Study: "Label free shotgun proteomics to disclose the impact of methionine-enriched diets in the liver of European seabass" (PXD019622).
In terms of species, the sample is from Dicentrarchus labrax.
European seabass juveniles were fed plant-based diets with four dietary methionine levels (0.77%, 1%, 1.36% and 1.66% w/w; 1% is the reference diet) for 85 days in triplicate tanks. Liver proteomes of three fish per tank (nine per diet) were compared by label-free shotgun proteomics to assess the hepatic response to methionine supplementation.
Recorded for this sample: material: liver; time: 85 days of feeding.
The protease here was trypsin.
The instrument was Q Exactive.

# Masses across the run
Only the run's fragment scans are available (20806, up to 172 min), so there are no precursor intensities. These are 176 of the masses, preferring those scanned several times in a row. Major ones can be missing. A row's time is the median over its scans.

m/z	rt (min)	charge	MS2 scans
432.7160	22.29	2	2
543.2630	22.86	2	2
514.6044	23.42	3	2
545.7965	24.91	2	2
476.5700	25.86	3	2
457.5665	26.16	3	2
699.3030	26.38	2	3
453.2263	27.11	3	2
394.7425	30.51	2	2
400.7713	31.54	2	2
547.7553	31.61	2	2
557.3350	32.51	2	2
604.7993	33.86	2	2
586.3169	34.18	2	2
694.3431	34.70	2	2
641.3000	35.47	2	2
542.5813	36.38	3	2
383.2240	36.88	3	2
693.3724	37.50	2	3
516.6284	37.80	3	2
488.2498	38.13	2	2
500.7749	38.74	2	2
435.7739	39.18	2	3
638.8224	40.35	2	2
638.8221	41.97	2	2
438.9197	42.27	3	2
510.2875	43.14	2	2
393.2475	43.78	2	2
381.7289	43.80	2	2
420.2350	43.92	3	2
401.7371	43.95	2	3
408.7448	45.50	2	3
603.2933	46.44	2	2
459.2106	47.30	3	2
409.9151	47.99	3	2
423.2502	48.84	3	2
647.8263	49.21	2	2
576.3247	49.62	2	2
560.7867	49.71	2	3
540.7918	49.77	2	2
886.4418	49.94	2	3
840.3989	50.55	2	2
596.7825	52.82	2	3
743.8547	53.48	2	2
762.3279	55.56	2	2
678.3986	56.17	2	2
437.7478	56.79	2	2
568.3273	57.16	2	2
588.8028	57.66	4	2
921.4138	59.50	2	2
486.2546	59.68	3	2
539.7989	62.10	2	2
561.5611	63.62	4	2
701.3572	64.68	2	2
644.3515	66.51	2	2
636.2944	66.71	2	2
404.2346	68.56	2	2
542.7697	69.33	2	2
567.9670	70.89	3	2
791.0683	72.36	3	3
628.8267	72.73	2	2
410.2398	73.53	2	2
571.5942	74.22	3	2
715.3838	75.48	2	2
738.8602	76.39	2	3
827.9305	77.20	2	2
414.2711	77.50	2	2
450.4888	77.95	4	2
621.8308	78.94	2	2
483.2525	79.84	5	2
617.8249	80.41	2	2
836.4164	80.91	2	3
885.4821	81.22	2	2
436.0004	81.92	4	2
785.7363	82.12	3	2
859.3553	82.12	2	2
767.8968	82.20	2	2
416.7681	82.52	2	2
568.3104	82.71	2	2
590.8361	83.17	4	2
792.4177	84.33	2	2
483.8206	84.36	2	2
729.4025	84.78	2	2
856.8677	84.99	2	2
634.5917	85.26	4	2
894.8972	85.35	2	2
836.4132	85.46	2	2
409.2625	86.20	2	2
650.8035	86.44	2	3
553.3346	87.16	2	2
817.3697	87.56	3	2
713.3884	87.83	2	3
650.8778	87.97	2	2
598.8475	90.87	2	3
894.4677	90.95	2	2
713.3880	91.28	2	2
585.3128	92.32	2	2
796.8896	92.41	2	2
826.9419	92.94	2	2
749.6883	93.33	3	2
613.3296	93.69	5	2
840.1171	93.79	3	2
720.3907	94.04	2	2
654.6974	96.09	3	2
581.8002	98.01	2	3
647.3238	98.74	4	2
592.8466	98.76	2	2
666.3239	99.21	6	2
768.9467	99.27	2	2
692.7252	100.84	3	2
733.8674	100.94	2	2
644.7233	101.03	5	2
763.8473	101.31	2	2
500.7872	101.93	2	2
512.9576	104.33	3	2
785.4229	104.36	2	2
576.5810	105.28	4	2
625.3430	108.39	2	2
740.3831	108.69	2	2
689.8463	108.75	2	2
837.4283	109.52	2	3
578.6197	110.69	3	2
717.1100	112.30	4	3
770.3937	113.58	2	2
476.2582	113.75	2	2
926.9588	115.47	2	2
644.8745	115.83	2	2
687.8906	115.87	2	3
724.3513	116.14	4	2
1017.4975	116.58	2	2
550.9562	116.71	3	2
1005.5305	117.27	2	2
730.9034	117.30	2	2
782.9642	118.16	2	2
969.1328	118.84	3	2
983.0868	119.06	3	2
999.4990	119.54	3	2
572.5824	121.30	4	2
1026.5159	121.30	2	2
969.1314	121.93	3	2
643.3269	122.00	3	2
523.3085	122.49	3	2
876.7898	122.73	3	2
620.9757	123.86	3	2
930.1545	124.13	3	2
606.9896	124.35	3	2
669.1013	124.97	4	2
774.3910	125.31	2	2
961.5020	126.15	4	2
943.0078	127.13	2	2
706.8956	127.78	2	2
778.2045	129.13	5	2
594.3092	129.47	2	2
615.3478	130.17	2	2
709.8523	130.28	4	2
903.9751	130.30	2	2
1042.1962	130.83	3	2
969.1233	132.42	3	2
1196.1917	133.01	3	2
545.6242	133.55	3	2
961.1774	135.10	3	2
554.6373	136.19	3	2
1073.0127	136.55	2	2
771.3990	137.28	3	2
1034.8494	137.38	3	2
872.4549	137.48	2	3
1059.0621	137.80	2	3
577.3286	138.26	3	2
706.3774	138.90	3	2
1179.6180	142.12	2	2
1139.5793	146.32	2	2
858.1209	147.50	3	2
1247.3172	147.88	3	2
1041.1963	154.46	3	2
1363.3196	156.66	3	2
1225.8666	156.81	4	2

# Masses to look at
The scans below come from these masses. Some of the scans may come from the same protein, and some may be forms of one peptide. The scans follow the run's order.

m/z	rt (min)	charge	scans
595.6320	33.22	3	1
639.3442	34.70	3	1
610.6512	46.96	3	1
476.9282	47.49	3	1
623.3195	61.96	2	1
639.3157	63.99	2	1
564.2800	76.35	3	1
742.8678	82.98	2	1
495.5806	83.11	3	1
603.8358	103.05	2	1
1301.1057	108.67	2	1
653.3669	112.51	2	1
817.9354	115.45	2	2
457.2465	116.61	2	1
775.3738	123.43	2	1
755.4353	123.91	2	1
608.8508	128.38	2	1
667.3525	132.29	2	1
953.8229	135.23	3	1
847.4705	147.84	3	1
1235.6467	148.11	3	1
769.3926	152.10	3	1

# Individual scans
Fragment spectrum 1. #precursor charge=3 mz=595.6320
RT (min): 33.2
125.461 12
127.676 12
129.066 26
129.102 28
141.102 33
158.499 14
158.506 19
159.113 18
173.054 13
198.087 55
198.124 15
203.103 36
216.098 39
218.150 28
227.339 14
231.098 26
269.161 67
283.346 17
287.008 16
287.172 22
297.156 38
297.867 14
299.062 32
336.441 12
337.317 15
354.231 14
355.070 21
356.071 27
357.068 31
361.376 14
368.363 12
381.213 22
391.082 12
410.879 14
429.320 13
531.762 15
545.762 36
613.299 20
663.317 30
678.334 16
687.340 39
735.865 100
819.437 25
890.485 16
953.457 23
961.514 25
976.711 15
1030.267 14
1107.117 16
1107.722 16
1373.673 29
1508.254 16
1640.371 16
Labelled peaks: 218.15 y2, 381.21 y3, 1373.67 y12, 687.34 y12(2+), 735.87 y13(2+), 129.07 b2, 216.10 b3, 129.10 y1-18, 678.33 y12-18(2+), 198.09 b3-18, 297.16 b4-18
Top candidate: AGSVPPGTTEEQLHYAK - 90%
From: Sidoreflexin (sfxn2, A0A8C4INY6)

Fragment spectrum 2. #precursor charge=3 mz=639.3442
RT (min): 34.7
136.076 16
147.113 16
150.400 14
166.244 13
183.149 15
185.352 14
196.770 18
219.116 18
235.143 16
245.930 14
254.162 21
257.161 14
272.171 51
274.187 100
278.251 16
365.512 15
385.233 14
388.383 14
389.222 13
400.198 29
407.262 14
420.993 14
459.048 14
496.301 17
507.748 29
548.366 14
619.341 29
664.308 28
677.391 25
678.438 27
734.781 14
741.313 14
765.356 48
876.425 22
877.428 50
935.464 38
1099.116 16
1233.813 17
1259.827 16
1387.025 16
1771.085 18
Labelled peaks: 147.11 y1, 664.31 y5, 765.36 y6, 935.46 y8, 254.16 b2, 496.30 b4, 677.39 b12(2+), 257.16 y2-18, 389.22 int(LFQ)
Top candidate: RPNKPLFQGLTTQC(cam)QK - 90%
From: NAD(P)H-hydrate epimerase (APOA1BP, A0A8C4ER03)

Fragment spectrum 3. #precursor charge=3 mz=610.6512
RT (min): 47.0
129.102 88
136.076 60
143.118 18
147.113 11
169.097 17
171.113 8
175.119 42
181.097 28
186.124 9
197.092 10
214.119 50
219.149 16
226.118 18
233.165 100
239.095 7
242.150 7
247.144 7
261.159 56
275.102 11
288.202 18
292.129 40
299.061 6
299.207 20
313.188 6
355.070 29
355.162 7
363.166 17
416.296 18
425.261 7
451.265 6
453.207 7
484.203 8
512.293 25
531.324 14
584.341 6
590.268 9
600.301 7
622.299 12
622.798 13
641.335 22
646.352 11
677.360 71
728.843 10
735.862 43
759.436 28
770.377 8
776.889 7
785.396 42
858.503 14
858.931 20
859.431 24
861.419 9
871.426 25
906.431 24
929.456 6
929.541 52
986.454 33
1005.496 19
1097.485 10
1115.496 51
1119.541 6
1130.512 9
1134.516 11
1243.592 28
Labelled peaks: 175.12 y1, 288.20 y2, 425.26 y3, 512.29 y4, 641.34 y5, 770.38 y6, 871.43 y7, 986.45 y8, 1115.50 y9, 1243.59 y10, 622.30 y10(2+), 735.86 y13(2+), 785.40 y14(2+), 858.93 y15(2+), 261.16 b2, 1097.49 y9-18, 776.89 y14-17(2+), 233.17 a2, 214.12 int(VGG), 299.21 int(GIK), 622.80 y10(2+) 13C, 859.43 y15(2+) 13C
Top candidate: IFVGGIKEDTEESHLR - 99%
From: RRM domain-containing protein (hnrnpa1b, A0A8C4GFK1)

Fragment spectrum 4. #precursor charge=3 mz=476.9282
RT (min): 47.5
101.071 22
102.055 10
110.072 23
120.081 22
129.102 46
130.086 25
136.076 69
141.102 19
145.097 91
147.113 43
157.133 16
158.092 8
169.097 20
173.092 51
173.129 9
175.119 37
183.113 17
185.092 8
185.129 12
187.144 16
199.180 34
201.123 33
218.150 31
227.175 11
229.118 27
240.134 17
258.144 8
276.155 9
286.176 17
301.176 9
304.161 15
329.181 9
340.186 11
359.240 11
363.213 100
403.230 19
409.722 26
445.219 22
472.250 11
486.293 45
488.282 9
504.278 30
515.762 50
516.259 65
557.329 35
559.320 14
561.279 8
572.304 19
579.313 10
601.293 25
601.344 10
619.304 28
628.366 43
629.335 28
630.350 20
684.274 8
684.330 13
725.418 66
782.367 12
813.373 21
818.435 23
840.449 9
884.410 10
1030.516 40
Labelled peaks: 147.11 y1, 218.15 y2, 818.44 y7, 409.72 y7(2+), 1030.52 y9, 515.76 y9(2+), 572.30 y10(2+), 173.09 b2, 286.18 b3, 129.10 y1-18, 130.09 y1-17, 201.12 y2-17, 329.18 y3-18, 145.10 a2, 472.25 int(DSRL), 684.33 int(PDSRLD), 102.06 E immonium, 516.26 y9(2+) 13C
Top candidate: TAILPDSRLDEAK - 99%
From: Sidoreflexin (sfxn2, A0A8C4INY6)
Probable co-eluting peptide: IDPAAPLEK (2+), giving 229.12 b2, 276.16 y2, 486.29 y4, 557.33 y5, 628.37 y6, 725.42 y7, 840.45 y8

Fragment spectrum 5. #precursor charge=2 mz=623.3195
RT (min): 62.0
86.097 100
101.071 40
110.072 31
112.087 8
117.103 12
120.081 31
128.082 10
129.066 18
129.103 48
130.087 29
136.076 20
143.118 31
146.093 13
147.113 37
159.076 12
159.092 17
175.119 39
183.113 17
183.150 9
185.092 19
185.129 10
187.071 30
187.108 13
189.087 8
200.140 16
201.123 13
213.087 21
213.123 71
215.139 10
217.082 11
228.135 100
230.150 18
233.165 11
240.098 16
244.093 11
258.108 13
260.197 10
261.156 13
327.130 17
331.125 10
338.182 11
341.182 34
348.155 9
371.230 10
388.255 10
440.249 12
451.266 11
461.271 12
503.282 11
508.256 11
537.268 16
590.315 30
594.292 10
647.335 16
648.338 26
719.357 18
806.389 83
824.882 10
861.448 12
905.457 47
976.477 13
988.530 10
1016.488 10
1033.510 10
Labelled peaks: 147.11 y1, 260.20 y2, 388.26 y3, 503.28 y4, 590.32 y5, 719.36 y6, 806.39 y7, 905.46 y8, 1033.51 y9, 213.12 b2, 341.18 b3, 440.25 b4, 129.10 y1-18, 130.09 y1-17, 371.23 y3-17, 1016.49 y9-17, 508.26 y9-18(2+), 185.13 a2, 331.13 int(SDQ), 86.10 L/I immonium, 101.07 Q immonium
Top candidate: (ac)-AVQVSESDQIK - 99%
From: Mitochondrial import inner membrane translocase subunit (timm9, A0A8P4KFK5)

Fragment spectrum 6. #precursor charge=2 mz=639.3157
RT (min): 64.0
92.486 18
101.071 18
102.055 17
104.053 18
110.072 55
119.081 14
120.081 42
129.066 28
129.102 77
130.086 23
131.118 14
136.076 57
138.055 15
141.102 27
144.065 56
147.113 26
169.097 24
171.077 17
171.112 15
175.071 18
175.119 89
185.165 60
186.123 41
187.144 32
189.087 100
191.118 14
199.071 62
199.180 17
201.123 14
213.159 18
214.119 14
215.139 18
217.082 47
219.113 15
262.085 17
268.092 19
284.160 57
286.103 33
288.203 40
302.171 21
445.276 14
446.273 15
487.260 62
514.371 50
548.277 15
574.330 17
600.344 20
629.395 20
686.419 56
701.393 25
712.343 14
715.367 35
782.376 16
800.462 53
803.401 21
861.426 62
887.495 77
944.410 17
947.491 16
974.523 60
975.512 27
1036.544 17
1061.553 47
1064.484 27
Labelled peaks: 175.12 y1, 288.20 y2, 514.37 y4, 629.40 y5, 686.42 y6, 800.46 y7, 887.50 y8, 974.52 y9, 1061.55 y10, 217.08 b2, 199.07 b2-18, 286.10 b3-18, 189.09 a2
Top candidate: DTSSSNGDLLLR - 90%
From: Mannose-6-phosphate isomerase (mpi, A0A8C4DFI7)

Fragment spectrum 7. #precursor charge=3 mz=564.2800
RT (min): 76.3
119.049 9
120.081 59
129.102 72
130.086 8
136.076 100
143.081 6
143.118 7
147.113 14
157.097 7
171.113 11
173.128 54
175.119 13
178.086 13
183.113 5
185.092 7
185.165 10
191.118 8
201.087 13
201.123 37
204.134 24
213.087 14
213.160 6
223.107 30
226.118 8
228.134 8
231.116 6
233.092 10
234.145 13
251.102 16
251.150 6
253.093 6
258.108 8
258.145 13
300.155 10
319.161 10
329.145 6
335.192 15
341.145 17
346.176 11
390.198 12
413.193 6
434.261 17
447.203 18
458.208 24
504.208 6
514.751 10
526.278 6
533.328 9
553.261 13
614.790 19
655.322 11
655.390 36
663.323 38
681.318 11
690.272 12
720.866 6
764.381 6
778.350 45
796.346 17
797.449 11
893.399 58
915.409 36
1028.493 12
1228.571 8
Labelled peaks: 175.12 y1, 778.35 y7, 915.41 y8, 458.21 y8(2+), 1228.57 y11, 614.79 y11(2+), 720.87 y13(2+), 764.38 y14(2+), 251.10 b2, 514.75 b9(2+), 655.32 y12-18(2+), 233.09 b2-18, 346.18 b3-18, 223.11 a2, 228.13 int(GGI), 300.16 int(VAE), 136.08 Y immonium
Top candidate: YSLVAELHDGGIC(cam)TR - 99%
From: Adipocyte plasma membrane-associated protein (apmap, A0A8C4H7L1)

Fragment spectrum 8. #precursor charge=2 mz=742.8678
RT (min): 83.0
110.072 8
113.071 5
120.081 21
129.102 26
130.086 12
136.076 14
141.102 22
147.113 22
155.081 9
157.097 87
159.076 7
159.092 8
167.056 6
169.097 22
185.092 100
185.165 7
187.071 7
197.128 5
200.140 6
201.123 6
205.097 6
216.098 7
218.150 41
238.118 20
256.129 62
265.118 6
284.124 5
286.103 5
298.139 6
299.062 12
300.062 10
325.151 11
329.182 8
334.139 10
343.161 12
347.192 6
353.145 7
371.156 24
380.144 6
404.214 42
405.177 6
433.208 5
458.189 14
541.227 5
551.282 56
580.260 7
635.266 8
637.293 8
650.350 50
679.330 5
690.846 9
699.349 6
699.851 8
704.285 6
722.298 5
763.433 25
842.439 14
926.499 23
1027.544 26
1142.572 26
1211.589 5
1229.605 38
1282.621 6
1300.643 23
Labelled peaks: 147.11 y1, 218.15 y2, 347.19 y3, 404.21 y4, 551.28 y5, 650.35 y6, 763.43 y7, 926.50 y8, 1027.54 y9, 1142.57 y10, 1229.61 y11, 1300.64 y12, 699.35 y13(2+), 185.09 b2, 256.13 b3, 343.16 b4, 458.19 b5, 722.30 b7, 129.10 y1-18, 130.09 y1-17, 200.14 y2-18, 201.12 y2-17, 329.18 y3-18, 1211.59 y11-18, 1282.62 y12-18, 238.12 b3-18, 325.15 b4-18, 541.23 b6-18, 704.29 b7-18, 157.10 a2, 141.10 int(PA-28), 159.08 int(AS), 169.10 int(PA), 187.07 int(GE), 205.10 int(FG), 265.12 int(TY), 334.14 int(FGE), 371.16 int(PASD), 380.14 int(DTY), 405.18 int(FGEA), 433.21 int(VFGE), 635.27 int(PASDTY), 120.08 F immonium, 136.08 Y immonium, 699.85 y13(2+) 13C
Top candidate: SPASDTYIVFGEAK - 99%
From: NAC-A/B domain-containing protein (naca, A0A8P4KR15)

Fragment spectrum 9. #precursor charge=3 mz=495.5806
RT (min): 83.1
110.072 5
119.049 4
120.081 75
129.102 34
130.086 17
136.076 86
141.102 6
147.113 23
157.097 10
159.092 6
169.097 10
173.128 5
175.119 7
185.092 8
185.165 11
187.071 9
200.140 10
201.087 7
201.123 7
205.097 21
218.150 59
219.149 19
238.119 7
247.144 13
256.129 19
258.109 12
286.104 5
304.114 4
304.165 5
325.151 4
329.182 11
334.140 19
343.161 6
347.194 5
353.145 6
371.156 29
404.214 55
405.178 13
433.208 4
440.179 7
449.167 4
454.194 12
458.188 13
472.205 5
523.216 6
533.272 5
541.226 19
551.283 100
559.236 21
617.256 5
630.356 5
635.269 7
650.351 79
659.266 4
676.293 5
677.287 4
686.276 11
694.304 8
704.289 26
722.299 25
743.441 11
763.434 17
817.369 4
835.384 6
The same neutral mass as scan 8, at another charge and at about the same time. The peaks in common include scan 8's b7, y1, y2, y3, y4, y5, y6 and y7.
Labelled peaks: 147.11 y1, 218.15 y2, 347.19 y3, 404.21 y4, 551.28 y5, 650.35 y6, 763.43 y7, 185.09 b2, 256.13 b3, 343.16 b4, 458.19 b5, 559.24 b6, 722.30 b7, 835.38 b8, 129.10 y1-18, 130.09 y1-17, 200.14 y2-18, 201.12 y2-17, 329.18 y3-18, 533.27 y5-18, 238.12 b3-18, 325.15 b4-18, 440.18 b5-18, 541.23 b6-18, 704.29 b7-18, 817.37 b8-18, 157.10 a2, 694.30 a7, 141.10 int(PA-28), 169.10 int(PA), 187.07 int(GE), 201.09 int(EA), 205.10 int(FG), 219.15 int(VF-28), 247.14 int(VF), 258.11 int(GEA), 286.10 int(SDT-18), 304.11 int(SDT), 304.17 int(VFG), 334.14 int(FGE), 371.16 int(PASD), 405.18 int(FGEA), 433.21 int(VFGE), 472.21 int(PASDT), 635.27 int(PASDTY), 120.08 F immonium, 136.08 Y immonium
Top candidate: SPASDTYIVFGEAK - 98%
From: NAC-A/B domain-containing protein (naca, A0A8P4KR15)

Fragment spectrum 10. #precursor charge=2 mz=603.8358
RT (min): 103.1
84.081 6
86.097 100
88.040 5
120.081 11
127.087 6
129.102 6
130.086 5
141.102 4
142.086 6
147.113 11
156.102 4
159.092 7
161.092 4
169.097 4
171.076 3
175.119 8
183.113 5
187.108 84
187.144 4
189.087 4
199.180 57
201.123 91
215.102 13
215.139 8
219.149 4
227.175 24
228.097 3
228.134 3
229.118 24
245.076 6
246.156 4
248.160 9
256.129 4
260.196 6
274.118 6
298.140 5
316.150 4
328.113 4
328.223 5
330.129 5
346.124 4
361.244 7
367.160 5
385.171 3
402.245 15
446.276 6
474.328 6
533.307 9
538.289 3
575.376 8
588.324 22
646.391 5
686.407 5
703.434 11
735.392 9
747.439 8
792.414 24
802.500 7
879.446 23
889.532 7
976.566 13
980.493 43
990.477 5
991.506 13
Labelled peaks: 175.12 y1, 246.16 y2, 402.25 y4, 588.32 y5, 735.39 y6, 792.41 y7, 879.45 y8, 980.49 y9, 227.18 b2, 328.22 b3, 538.29 y10-18(2+), 199.18 a2, 161.09 int(TS-28), 171.08 int(TS-18), 187.14 int(LT-28), 189.09 int(TS), 215.14 int(LT), 228.13 int(GVA), 86.10 L/I immonium, 120.08 F immonium, 159.09 W immonium
Top candidate: LLTSGFWGVAR - 99%
From: 7-dehydrocholesterol reductase (dhcr7, A0A8C4EA42)
Probable co-eluting peptide: DVDETISWIK (2+), giving 147.11 y1, 215.10 b2, 260.20 y2, 330.13 b3, 446.28 y3, 533.31 y4, 646.39 y5, 747.44 y6, 991.51 y8

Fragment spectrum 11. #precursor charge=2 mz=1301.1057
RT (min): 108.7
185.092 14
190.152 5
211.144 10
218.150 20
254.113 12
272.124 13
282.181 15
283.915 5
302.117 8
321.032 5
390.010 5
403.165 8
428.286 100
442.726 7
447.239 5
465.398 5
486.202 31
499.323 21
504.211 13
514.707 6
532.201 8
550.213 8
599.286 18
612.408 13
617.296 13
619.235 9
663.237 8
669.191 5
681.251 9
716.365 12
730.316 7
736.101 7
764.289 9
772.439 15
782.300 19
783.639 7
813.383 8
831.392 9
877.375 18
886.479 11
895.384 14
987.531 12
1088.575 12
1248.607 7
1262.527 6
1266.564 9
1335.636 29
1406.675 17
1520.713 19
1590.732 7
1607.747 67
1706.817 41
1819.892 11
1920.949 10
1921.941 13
Labelled peaks: 218.15 y2, 428.29 y4, 499.32 y5, 612.41 y6, 772.44 y7, 886.48 y8, 987.53 y9, 1088.58 y10, 1248.61 y11, 1335.64 y12, 1406.68 y13, 1520.71 y14, 1607.75 y15, 1706.82 y16, 1819.89 y17, 1920.95 y18, 550.21 b5, 681.25 b6, 782.30 b7, 895.38 b8, 1266.56 b12, 1590.73 y15-17, 532.20 b5-18, 663.24 b6-18, 764.29 b7-18, 877.38 b8-18, 185.09 int(PS), 211.14 int(PL), 254.11 int(PSS-18), 272.12 int(PSS), 282.18 int(LAP), 403.17 int(PSSM), 504.21 int(PSSMT), 617.30 int(PSSMTI), 1921.94 y18 13C
Top candidate: YDPSSMTIVSNASC(cam)TTNC(cam)LAPLAK - 99%
From: Glyceraldehyde-3-phosphate dehydrogenase (gapdhs, A0A8C4DI57)

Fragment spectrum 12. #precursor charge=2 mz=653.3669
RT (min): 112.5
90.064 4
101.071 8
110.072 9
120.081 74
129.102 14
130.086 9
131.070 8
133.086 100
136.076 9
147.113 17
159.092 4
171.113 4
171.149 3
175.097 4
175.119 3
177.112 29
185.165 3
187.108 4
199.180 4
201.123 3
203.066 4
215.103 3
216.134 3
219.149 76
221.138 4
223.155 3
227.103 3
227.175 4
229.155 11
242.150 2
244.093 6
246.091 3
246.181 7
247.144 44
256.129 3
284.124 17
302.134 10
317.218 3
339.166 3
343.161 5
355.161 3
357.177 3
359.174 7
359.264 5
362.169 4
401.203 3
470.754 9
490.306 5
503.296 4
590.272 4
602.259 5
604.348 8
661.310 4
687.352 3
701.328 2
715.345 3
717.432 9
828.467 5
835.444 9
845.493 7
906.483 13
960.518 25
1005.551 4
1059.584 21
Labelled peaks: 147.11 y1, 246.18 y2, 359.26 y3, 490.31 y4, 604.35 y5, 717.43 y6, 845.49 y7, 960.52 y8, 1059.58 y9, 247.14 b2, 129.10 y1-18, 130.09 y1-17, 229.16 y2-17, 828.47 y7-17, 219.15 a2, 187.11 int(VD-28), 215.10 int(VD), 242.15 int(QL), 244.09 int(DQ), 246.09 int(NM), 343.16 int(VDQ), 357.18 int(DQL), 359.17 int(LNM), 362.17 int(FVD), 101.07 Q immonium, 120.08 F immonium
Top candidate: VFVDQLNMLVK - 99%
From: Mannose-6-phosphate isomerase (mpi, A0A8C4DFI7)

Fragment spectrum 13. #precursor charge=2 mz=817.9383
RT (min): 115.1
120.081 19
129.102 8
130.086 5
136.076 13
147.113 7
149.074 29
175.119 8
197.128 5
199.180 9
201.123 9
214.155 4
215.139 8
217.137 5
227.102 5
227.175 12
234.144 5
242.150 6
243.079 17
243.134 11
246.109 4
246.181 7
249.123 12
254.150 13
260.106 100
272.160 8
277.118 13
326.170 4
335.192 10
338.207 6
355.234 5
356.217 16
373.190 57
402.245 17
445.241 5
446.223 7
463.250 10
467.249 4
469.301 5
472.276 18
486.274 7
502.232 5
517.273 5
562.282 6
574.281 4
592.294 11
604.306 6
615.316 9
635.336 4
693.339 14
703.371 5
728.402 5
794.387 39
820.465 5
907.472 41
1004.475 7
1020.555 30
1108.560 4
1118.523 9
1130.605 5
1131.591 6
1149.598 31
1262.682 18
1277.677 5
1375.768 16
Labelled peaks: 147.11 y1, 234.14 y2, 335.19 y3, 463.25 y4, 592.29 y5, 693.34 y6, 794.39 y7, 907.47 y8, 1020.56 y9, 1149.60 y10, 1262.68 y11, 1375.77 y12, 260.11 b2, 373.19 b3, 486.27 b4, 615.32 b5, 728.40 b6, 129.10 y1-18, 130.09 y1-17, 445.24 y4-18, 446.22 y4-17, 574.28 y5-18, 1131.59 y10-18, 243.08 b2-17, 197.13 int(IT-18), 199.18 int(LL-28), 214.16 int(QL-28), 215.14 int(IT), 227.18 int(LL), 242.15 int(QL), 243.13 int(LE), 338.21 int(LLE-18), 355.23 int(QLL), 356.22 int(LLE), 469.30 int(LLEI)
Top candidate: MQLLEIITTEQTSK - 99%
From: Trifunctional enzyme subunit alpha, mitochondrial (A0A8C4H9J1)

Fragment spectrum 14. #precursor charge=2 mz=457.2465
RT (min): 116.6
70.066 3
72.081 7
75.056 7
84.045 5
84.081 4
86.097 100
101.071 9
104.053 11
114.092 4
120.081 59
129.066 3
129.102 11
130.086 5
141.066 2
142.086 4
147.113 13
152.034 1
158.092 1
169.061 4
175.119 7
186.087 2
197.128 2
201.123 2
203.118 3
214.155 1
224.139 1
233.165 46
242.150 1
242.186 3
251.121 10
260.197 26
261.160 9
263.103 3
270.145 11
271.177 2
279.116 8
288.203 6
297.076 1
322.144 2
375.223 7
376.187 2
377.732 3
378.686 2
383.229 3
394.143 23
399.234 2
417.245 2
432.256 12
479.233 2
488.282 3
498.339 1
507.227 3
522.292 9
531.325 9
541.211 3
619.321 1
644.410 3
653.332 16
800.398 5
Labelled peaks: 147.11 y1, 800.40 y7, 261.16 b2, 653.33 b6, 129.10 y1-18, 130.09 y1-17, 233.17 a2, 158.09 int(AN-28), 186.09 int(AN), 70.07 P immonium, 84.08 K-17 immonium, 86.10 L/I immonium, 120.08 F immonium
Top candidate: IFSPHANK - 20%; LDRPGNNK - 5%; none of these - 75%
More than one sequence is compatible with the scan.
From: Protein PTHB1 (nt5c3a, A0A8C4F9A7), if the peptide is right

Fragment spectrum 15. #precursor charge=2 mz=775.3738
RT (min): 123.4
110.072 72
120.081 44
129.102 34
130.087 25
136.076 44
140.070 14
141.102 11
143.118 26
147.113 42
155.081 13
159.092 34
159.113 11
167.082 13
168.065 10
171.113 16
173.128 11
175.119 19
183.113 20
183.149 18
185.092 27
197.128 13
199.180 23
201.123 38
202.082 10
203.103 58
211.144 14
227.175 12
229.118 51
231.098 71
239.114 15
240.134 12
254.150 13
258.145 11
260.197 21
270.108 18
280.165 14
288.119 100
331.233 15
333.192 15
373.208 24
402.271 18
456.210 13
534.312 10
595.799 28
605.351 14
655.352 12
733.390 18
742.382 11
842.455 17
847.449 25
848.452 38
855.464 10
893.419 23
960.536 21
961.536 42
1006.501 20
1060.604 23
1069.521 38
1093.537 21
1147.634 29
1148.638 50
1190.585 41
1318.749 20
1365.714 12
Labelled peaks: 147.11 y1, 333.19 y2, 733.39 y6, 893.42 y7, 1006.50 y8, 1093.54 y9, 1190.59 y10, 595.80 y10(2+), 229.12 b2, 129.10 y1-18, 130.09 y1-17, 201.12 a2, 270.11 int(SAE-18), 288.12 int(SAE), 159.09 W immonium
Top candidate: LDMPSLC(cam)SAELWK - 99%
From: Probable proline--tRNA ligase, mitochondrial (pars2, A0A8P4GJ99)

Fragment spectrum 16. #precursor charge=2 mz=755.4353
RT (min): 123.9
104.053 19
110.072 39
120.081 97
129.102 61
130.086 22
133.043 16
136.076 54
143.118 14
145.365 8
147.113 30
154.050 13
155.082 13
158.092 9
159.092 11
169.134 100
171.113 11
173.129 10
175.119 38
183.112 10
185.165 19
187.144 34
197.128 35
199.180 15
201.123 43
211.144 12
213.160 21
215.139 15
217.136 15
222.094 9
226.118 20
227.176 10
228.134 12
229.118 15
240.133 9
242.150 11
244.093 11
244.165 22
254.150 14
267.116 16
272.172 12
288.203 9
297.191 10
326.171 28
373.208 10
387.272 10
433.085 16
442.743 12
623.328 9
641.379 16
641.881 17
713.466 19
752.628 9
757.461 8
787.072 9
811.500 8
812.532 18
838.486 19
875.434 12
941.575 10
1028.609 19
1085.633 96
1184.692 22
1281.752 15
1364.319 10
Labelled peaks: 175.12 y1, 288.20 y2, 387.27 y3, 713.47 y6, 812.53 y7, 941.58 y8, 1028.61 y9, 1085.63 y10, 1184.69 y11, 1281.75 y12, 641.38 y12(2+), 229.12 b2, 326.17 b3, 158.09 y1-17, 201.12 a2, 254.15 int(PVG), 641.88 y12(2+) 13C
Top candidate: DLPVGSEVNVLVLR - 99%
From: Membrane-associated guanylate kinase, WW and PDZ domain-containing protein 3 (LOC127371062, A0A8P4G2V8)

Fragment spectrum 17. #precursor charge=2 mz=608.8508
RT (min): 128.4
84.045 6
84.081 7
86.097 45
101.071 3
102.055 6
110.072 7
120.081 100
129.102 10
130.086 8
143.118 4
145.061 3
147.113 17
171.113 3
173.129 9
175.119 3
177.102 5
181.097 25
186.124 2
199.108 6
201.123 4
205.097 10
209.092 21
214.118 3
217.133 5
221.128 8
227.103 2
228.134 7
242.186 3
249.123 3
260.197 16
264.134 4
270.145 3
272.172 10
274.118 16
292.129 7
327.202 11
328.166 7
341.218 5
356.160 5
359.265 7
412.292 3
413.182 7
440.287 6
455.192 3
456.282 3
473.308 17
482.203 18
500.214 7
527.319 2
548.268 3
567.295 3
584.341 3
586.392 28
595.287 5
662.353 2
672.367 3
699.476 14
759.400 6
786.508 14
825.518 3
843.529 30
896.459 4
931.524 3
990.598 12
Labelled peaks: 147.11 y1, 260.20 y2, 359.27 y3, 473.31 y4, 586.39 y5, 699.48 y6, 786.51 y7, 843.53 y8, 990.60 y9, 227.10 b2, 129.10 y1-18, 130.09 y1-17, 242.19 y2-18, 456.28 y4-17, 825.52 y8-18, 209.09 b2-18, 356.16 b3-18, 413.18 b4-18, 500.21 b5-18, 102.06 a1, 199.11 a2, 145.06 int(GS), 173.13 int(SI-28), 177.10 int(FG-28), 186.12 int(NV-28), 201.12 int(SI), 205.10 int(FG), 214.12 int(NV), 228.13 int(LN), 274.12 int(FGS-18), 292.13 int(FGS), 327.20 int(LNV), 341.22 int(ILN), 440.29 int(ILNV), 84.05 E-18 immonium, 84.08 K-17 immonium, 86.10 L/I immonium, 120.08 F immonium
Top candidate: EPFGSILNVLK - 99%
From: NAD(P)H-hydrate epimerase (APOA1BP, A0A8C4ER03)

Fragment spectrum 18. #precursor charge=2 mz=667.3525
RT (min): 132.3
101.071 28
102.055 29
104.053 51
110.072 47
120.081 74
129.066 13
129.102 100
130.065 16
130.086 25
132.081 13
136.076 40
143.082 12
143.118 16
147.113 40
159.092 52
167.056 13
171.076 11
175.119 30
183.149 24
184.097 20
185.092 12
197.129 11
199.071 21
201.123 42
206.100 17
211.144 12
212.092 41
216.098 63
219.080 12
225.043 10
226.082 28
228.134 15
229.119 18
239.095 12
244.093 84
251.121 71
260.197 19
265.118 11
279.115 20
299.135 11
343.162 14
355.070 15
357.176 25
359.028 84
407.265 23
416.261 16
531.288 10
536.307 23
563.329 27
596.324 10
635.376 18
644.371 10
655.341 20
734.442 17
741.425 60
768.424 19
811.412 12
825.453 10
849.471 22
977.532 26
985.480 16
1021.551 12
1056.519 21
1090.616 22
Labelled peaks: 147.11 y1, 260.20 y2, 407.27 y3, 536.31 y4, 635.38 y5, 734.44 y6, 849.47 y7, 977.53 y8, 1090.62 y9, 244.09 b2, 357.18 b3, 129.10 y1-18, 130.09 y1-17, 226.08 b2-18, 216.10 a2, 343.16 int(QDV), 101.07 Q immonium, 102.06 E immonium, 120.08 F immonium
Top candidate: NELQDVVEFLK - 99%
From: ATP-dependent zinc metalloprotease YME1L1 (yme1l1a, A0A8C4HRN1)

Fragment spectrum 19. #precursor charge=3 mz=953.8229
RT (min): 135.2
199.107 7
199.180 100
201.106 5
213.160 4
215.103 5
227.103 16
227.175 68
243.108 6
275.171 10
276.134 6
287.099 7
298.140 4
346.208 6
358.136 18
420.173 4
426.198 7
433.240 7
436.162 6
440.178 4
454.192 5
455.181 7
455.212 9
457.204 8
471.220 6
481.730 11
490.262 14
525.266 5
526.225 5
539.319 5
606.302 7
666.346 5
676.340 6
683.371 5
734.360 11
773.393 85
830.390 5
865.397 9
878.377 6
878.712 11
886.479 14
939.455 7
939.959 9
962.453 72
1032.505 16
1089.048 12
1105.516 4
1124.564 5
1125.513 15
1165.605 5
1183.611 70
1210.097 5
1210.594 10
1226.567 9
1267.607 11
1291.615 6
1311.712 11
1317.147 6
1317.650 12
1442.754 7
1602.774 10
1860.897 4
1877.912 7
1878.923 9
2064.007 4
Labelled peaks: 275.17 y3, 346.21 y4, 433.24 y5, 490.26 y6, 676.34 y7, 773.39 y8, 886.48 y9, 1183.61 y12, 1311.71 y13, 1442.75 y14, 1602.77 y15, 1877.91 y17, 939.46 y17(2+), 2064.01 y19, 1032.51 y19(2+), 1089.05 y20(2+), 1124.56 y21(2+), 1210.10 y23(2+), 1267.61 y24(2+), 1317.15 y25(2+), 227.18 b2, 683.37 b7, 1165.61 y12-18, 666.35 b7-17, 199.18 a2, 213.16 int(IV), 215.10 int(VD), 243.11 int(GNA), 276.13 int(FQ), 287.10 int(DGN), 298.14 int(PAE), 358.14 int(DGNA), 420.17 int(C(cam)MK), 436.16 int(FQC(cam)), 939.96 y17(2+) 13C, 1210.59 y23(2+) 13C, 1317.65 y25(2+) 13C, 1878.92 y17 13C
Top candidate: LIVDGNAISVFQC(cam)MKPAEIPWGSAGAK - 99%
From: Glyceraldehyde-3-phosphate dehydrogenase (gapdhs, A0A8C4DI57)

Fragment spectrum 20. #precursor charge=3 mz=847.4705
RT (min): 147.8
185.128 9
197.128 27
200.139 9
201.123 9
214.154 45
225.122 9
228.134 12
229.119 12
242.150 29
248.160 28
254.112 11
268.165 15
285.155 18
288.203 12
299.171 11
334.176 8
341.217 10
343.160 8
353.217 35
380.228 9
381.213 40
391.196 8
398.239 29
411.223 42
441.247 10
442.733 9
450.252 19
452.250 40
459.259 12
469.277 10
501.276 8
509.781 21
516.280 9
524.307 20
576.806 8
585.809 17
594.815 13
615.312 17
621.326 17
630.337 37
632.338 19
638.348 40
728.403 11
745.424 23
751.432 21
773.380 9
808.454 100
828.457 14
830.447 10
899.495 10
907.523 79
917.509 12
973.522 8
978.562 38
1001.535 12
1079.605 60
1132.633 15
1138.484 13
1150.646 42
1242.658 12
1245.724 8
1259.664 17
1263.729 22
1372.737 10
Labelled peaks: 248.16 y2, 411.22 y3, 524.31 y4, 638.35 y5, 751.43 y6, 808.45 y7, 907.52 y8, 978.56 y9, 1079.61 y10, 1150.65 y11, 1263.73 y12, 242.15 b2, 299.17 b3, 398.24 b4, 469.28 b5, 632.34 b6, 745.42 b7, 917.51 b9, 621.33 y5-17, 1132.63 y11-18, 1245.72 y12-18, 225.12 b2-17, 380.23 b4-18, 381.21 b4-17, 452.25 b5-17, 615.31 b6-17, 728.40 b7-17, 828.46 b8-18, 899.50 b9-18, 1001.54 b10-17, 1259.66 b13-18, 1372.74 b14-18, 214.15 a2, 185.13 int(AL), 200.14 int(LN-28), 228.13 int(LN), 285.16 int(GLN), 334.18 int(VAY), 341.22 int(LNL), 391.20 int(NLY)
Top candidate: QIGVAYITATSTALATAVGLNLYTK - 99%
From: Sidoreflexin (sfxn2, A0A8C4INY6)

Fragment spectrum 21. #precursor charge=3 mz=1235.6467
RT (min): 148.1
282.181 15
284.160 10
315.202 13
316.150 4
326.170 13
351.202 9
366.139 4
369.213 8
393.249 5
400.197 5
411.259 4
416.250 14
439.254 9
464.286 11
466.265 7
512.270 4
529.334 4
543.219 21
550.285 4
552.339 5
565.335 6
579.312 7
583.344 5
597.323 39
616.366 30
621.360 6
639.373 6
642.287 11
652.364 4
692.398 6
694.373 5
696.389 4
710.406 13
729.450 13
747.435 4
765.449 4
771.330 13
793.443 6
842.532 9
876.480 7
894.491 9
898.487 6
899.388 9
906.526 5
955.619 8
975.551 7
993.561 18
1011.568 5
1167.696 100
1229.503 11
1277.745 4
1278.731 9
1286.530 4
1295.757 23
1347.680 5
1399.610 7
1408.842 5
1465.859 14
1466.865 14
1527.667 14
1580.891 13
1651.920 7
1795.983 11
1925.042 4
Labelled peaks: 315.20 y3, 416.25 y4, 529.33 y5, 616.37 y6, 729.45 y7, 842.53 y8, 955.62 y9, 1167.70 y11, 1295.76 y12, 1408.84 y13, 1465.86 y14, 1580.89 y15, 1651.92 y16, 1795.98 y18, 1347.68 y26(2+), 583.34 b6, 898.49 b9, 1011.57 b10, 1277.75 y12-18, 1278.73 y12-17, 639.37 y12-18(2+), 284.16 b3-18, 565.34 b6-18, 652.36 b7-18, 765.45 b8-18, 993.56 b10-18, 282.18 int(PLA), 316.15 int(SID), 326.17 int(DIP), 369.21 int(PLAS), 411.26 int(TVPL), 439.25 int(IDIP), 543.22 int(PSGWD), 552.34 int(PDLLI), 597.32 int(PLASID), 642.29 int(PSGWDV), 1466.87 y14 13C
Top candidate: TTVPLASIDIPSGWDVEQGSADGLQPDLLISLTAPK - 90%
From: NAD(P)H-hydrate epimerase (APOA1BP, A0A8C4ER03)

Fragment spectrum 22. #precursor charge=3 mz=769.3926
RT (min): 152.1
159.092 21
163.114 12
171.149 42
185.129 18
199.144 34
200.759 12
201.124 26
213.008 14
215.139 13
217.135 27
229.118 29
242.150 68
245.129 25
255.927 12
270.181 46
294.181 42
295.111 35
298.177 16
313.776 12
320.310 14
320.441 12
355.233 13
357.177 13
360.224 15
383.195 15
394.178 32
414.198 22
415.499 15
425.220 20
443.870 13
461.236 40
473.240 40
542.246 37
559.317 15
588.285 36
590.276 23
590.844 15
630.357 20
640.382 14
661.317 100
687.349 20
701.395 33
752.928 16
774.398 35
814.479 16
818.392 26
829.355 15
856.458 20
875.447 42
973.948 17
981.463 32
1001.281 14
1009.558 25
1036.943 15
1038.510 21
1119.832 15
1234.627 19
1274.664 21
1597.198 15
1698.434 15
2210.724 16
Labelled peaks: 294.18 y2, 425.22 y3, 588.29 y4, 687.35 y5, 818.39 y6, 981.46 y7, 199.14 b2, 270.18 b3, 856.46 b8, 171.15 a2, 357.18 int(DLQ), 394.18 int(YMV), 414.20 int(AIND), 473.24 int(DPFI)
Top candidate: VVAINDPFIDLQYMVYMFK - 99%
From: Glyceraldehyde-3-phosphate dehydrogenase (gapdhs, A0A8C4DI57)

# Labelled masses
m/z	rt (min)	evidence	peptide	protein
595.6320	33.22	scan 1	AGSVPPGTTEEQLHYAK	sfxn2
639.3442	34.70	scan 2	RPNKPLFQGLTTQC(cam)QK	APOA1BP
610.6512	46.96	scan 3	IFVGGIKEDTEESHLR	hnrnpa1b
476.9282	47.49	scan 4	TAILPDSRLDEAK	sfxn2
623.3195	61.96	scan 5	(ac)-AVQVSESDQIK	timm9
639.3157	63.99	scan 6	DTSSSNGDLLLR	mpi
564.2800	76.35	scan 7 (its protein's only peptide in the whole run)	YSLVAELHDGGIC(cam)TR	apmap (rests on one peptide)
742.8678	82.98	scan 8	SPASDTYIVFGEAK	naca
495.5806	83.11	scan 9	SPASDTYIVFGEAK	naca
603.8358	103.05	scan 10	LLTSGFWGVAR	dhcr7
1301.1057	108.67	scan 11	YDPSSMTIVSNASC(cam)TTNC(cam)LAPLAK	gapdhs
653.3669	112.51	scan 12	VFVDQLNMLVK	mpi
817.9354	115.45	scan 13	MQLLEIITTEQTSK	Trifunctional enzyme subunit alpha, mitochondrial (A0A8C4H9J1)
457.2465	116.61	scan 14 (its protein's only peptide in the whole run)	IFSPHANK (only a guess)	nt5c3a, if the peptide is right (rests on one peptide)
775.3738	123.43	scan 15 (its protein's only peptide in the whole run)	LDMPSLC(cam)SAELWK	pars2 (rests on one peptide)
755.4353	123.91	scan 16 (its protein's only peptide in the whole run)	DLPVGSEVNVLVLR	Membrane-associated guanylate kinase, WW and PDZ domain-containing protein 3 (A0A8P4G2V8) (rests on one peptide)
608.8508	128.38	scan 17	EPFGSILNVLK	APOA1BP
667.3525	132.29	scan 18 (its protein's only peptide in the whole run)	NELQDVVEFLK	yme1l1a (rests on one peptide)
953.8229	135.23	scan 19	LIVDGNAISVFQC(cam)MKPAEIPWGSAGAK	gapdhs
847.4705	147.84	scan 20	QIGVAYITATSTALATAVGLNLYTK	sfxn2
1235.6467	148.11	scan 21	TTVPLASIDIPSGWDVEQGSADGLQPDLLISLTAPK	APOA1BP
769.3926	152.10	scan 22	VVAINDPFIDLQYMVYMFK	gapdhs

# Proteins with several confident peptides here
- Scans 1, 4 and 20: 3 peptides of Sidoreflexin (sfxn2, A0A8C4INY6). These scans cover residues 33-45, 53-69 and 143-167 of its 320 residues.
- Scans 2, 17 and 21: 3 peptides of NAD(P)H-hydrate epimerase (APOA1BP, A0A8C4ER03). These scans cover residues 142-157, 194-204 and 206-241 of its 283 residues.
- Scans 6 and 12: 2 peptides of Mannose-6-phosphate isomerase (mpi, A0A8C4DFI7). These scans cover residues 226-236 and 247-258 of its 441 residues.
- Scans 11, 19 and 22: 3 peptides of Glyceraldehyde-3-phosphate dehydrogenase (gapdhs, A0A8C4DI57). These scans cover residues 29-47, 66-92 and 139-162 of its 335 residues.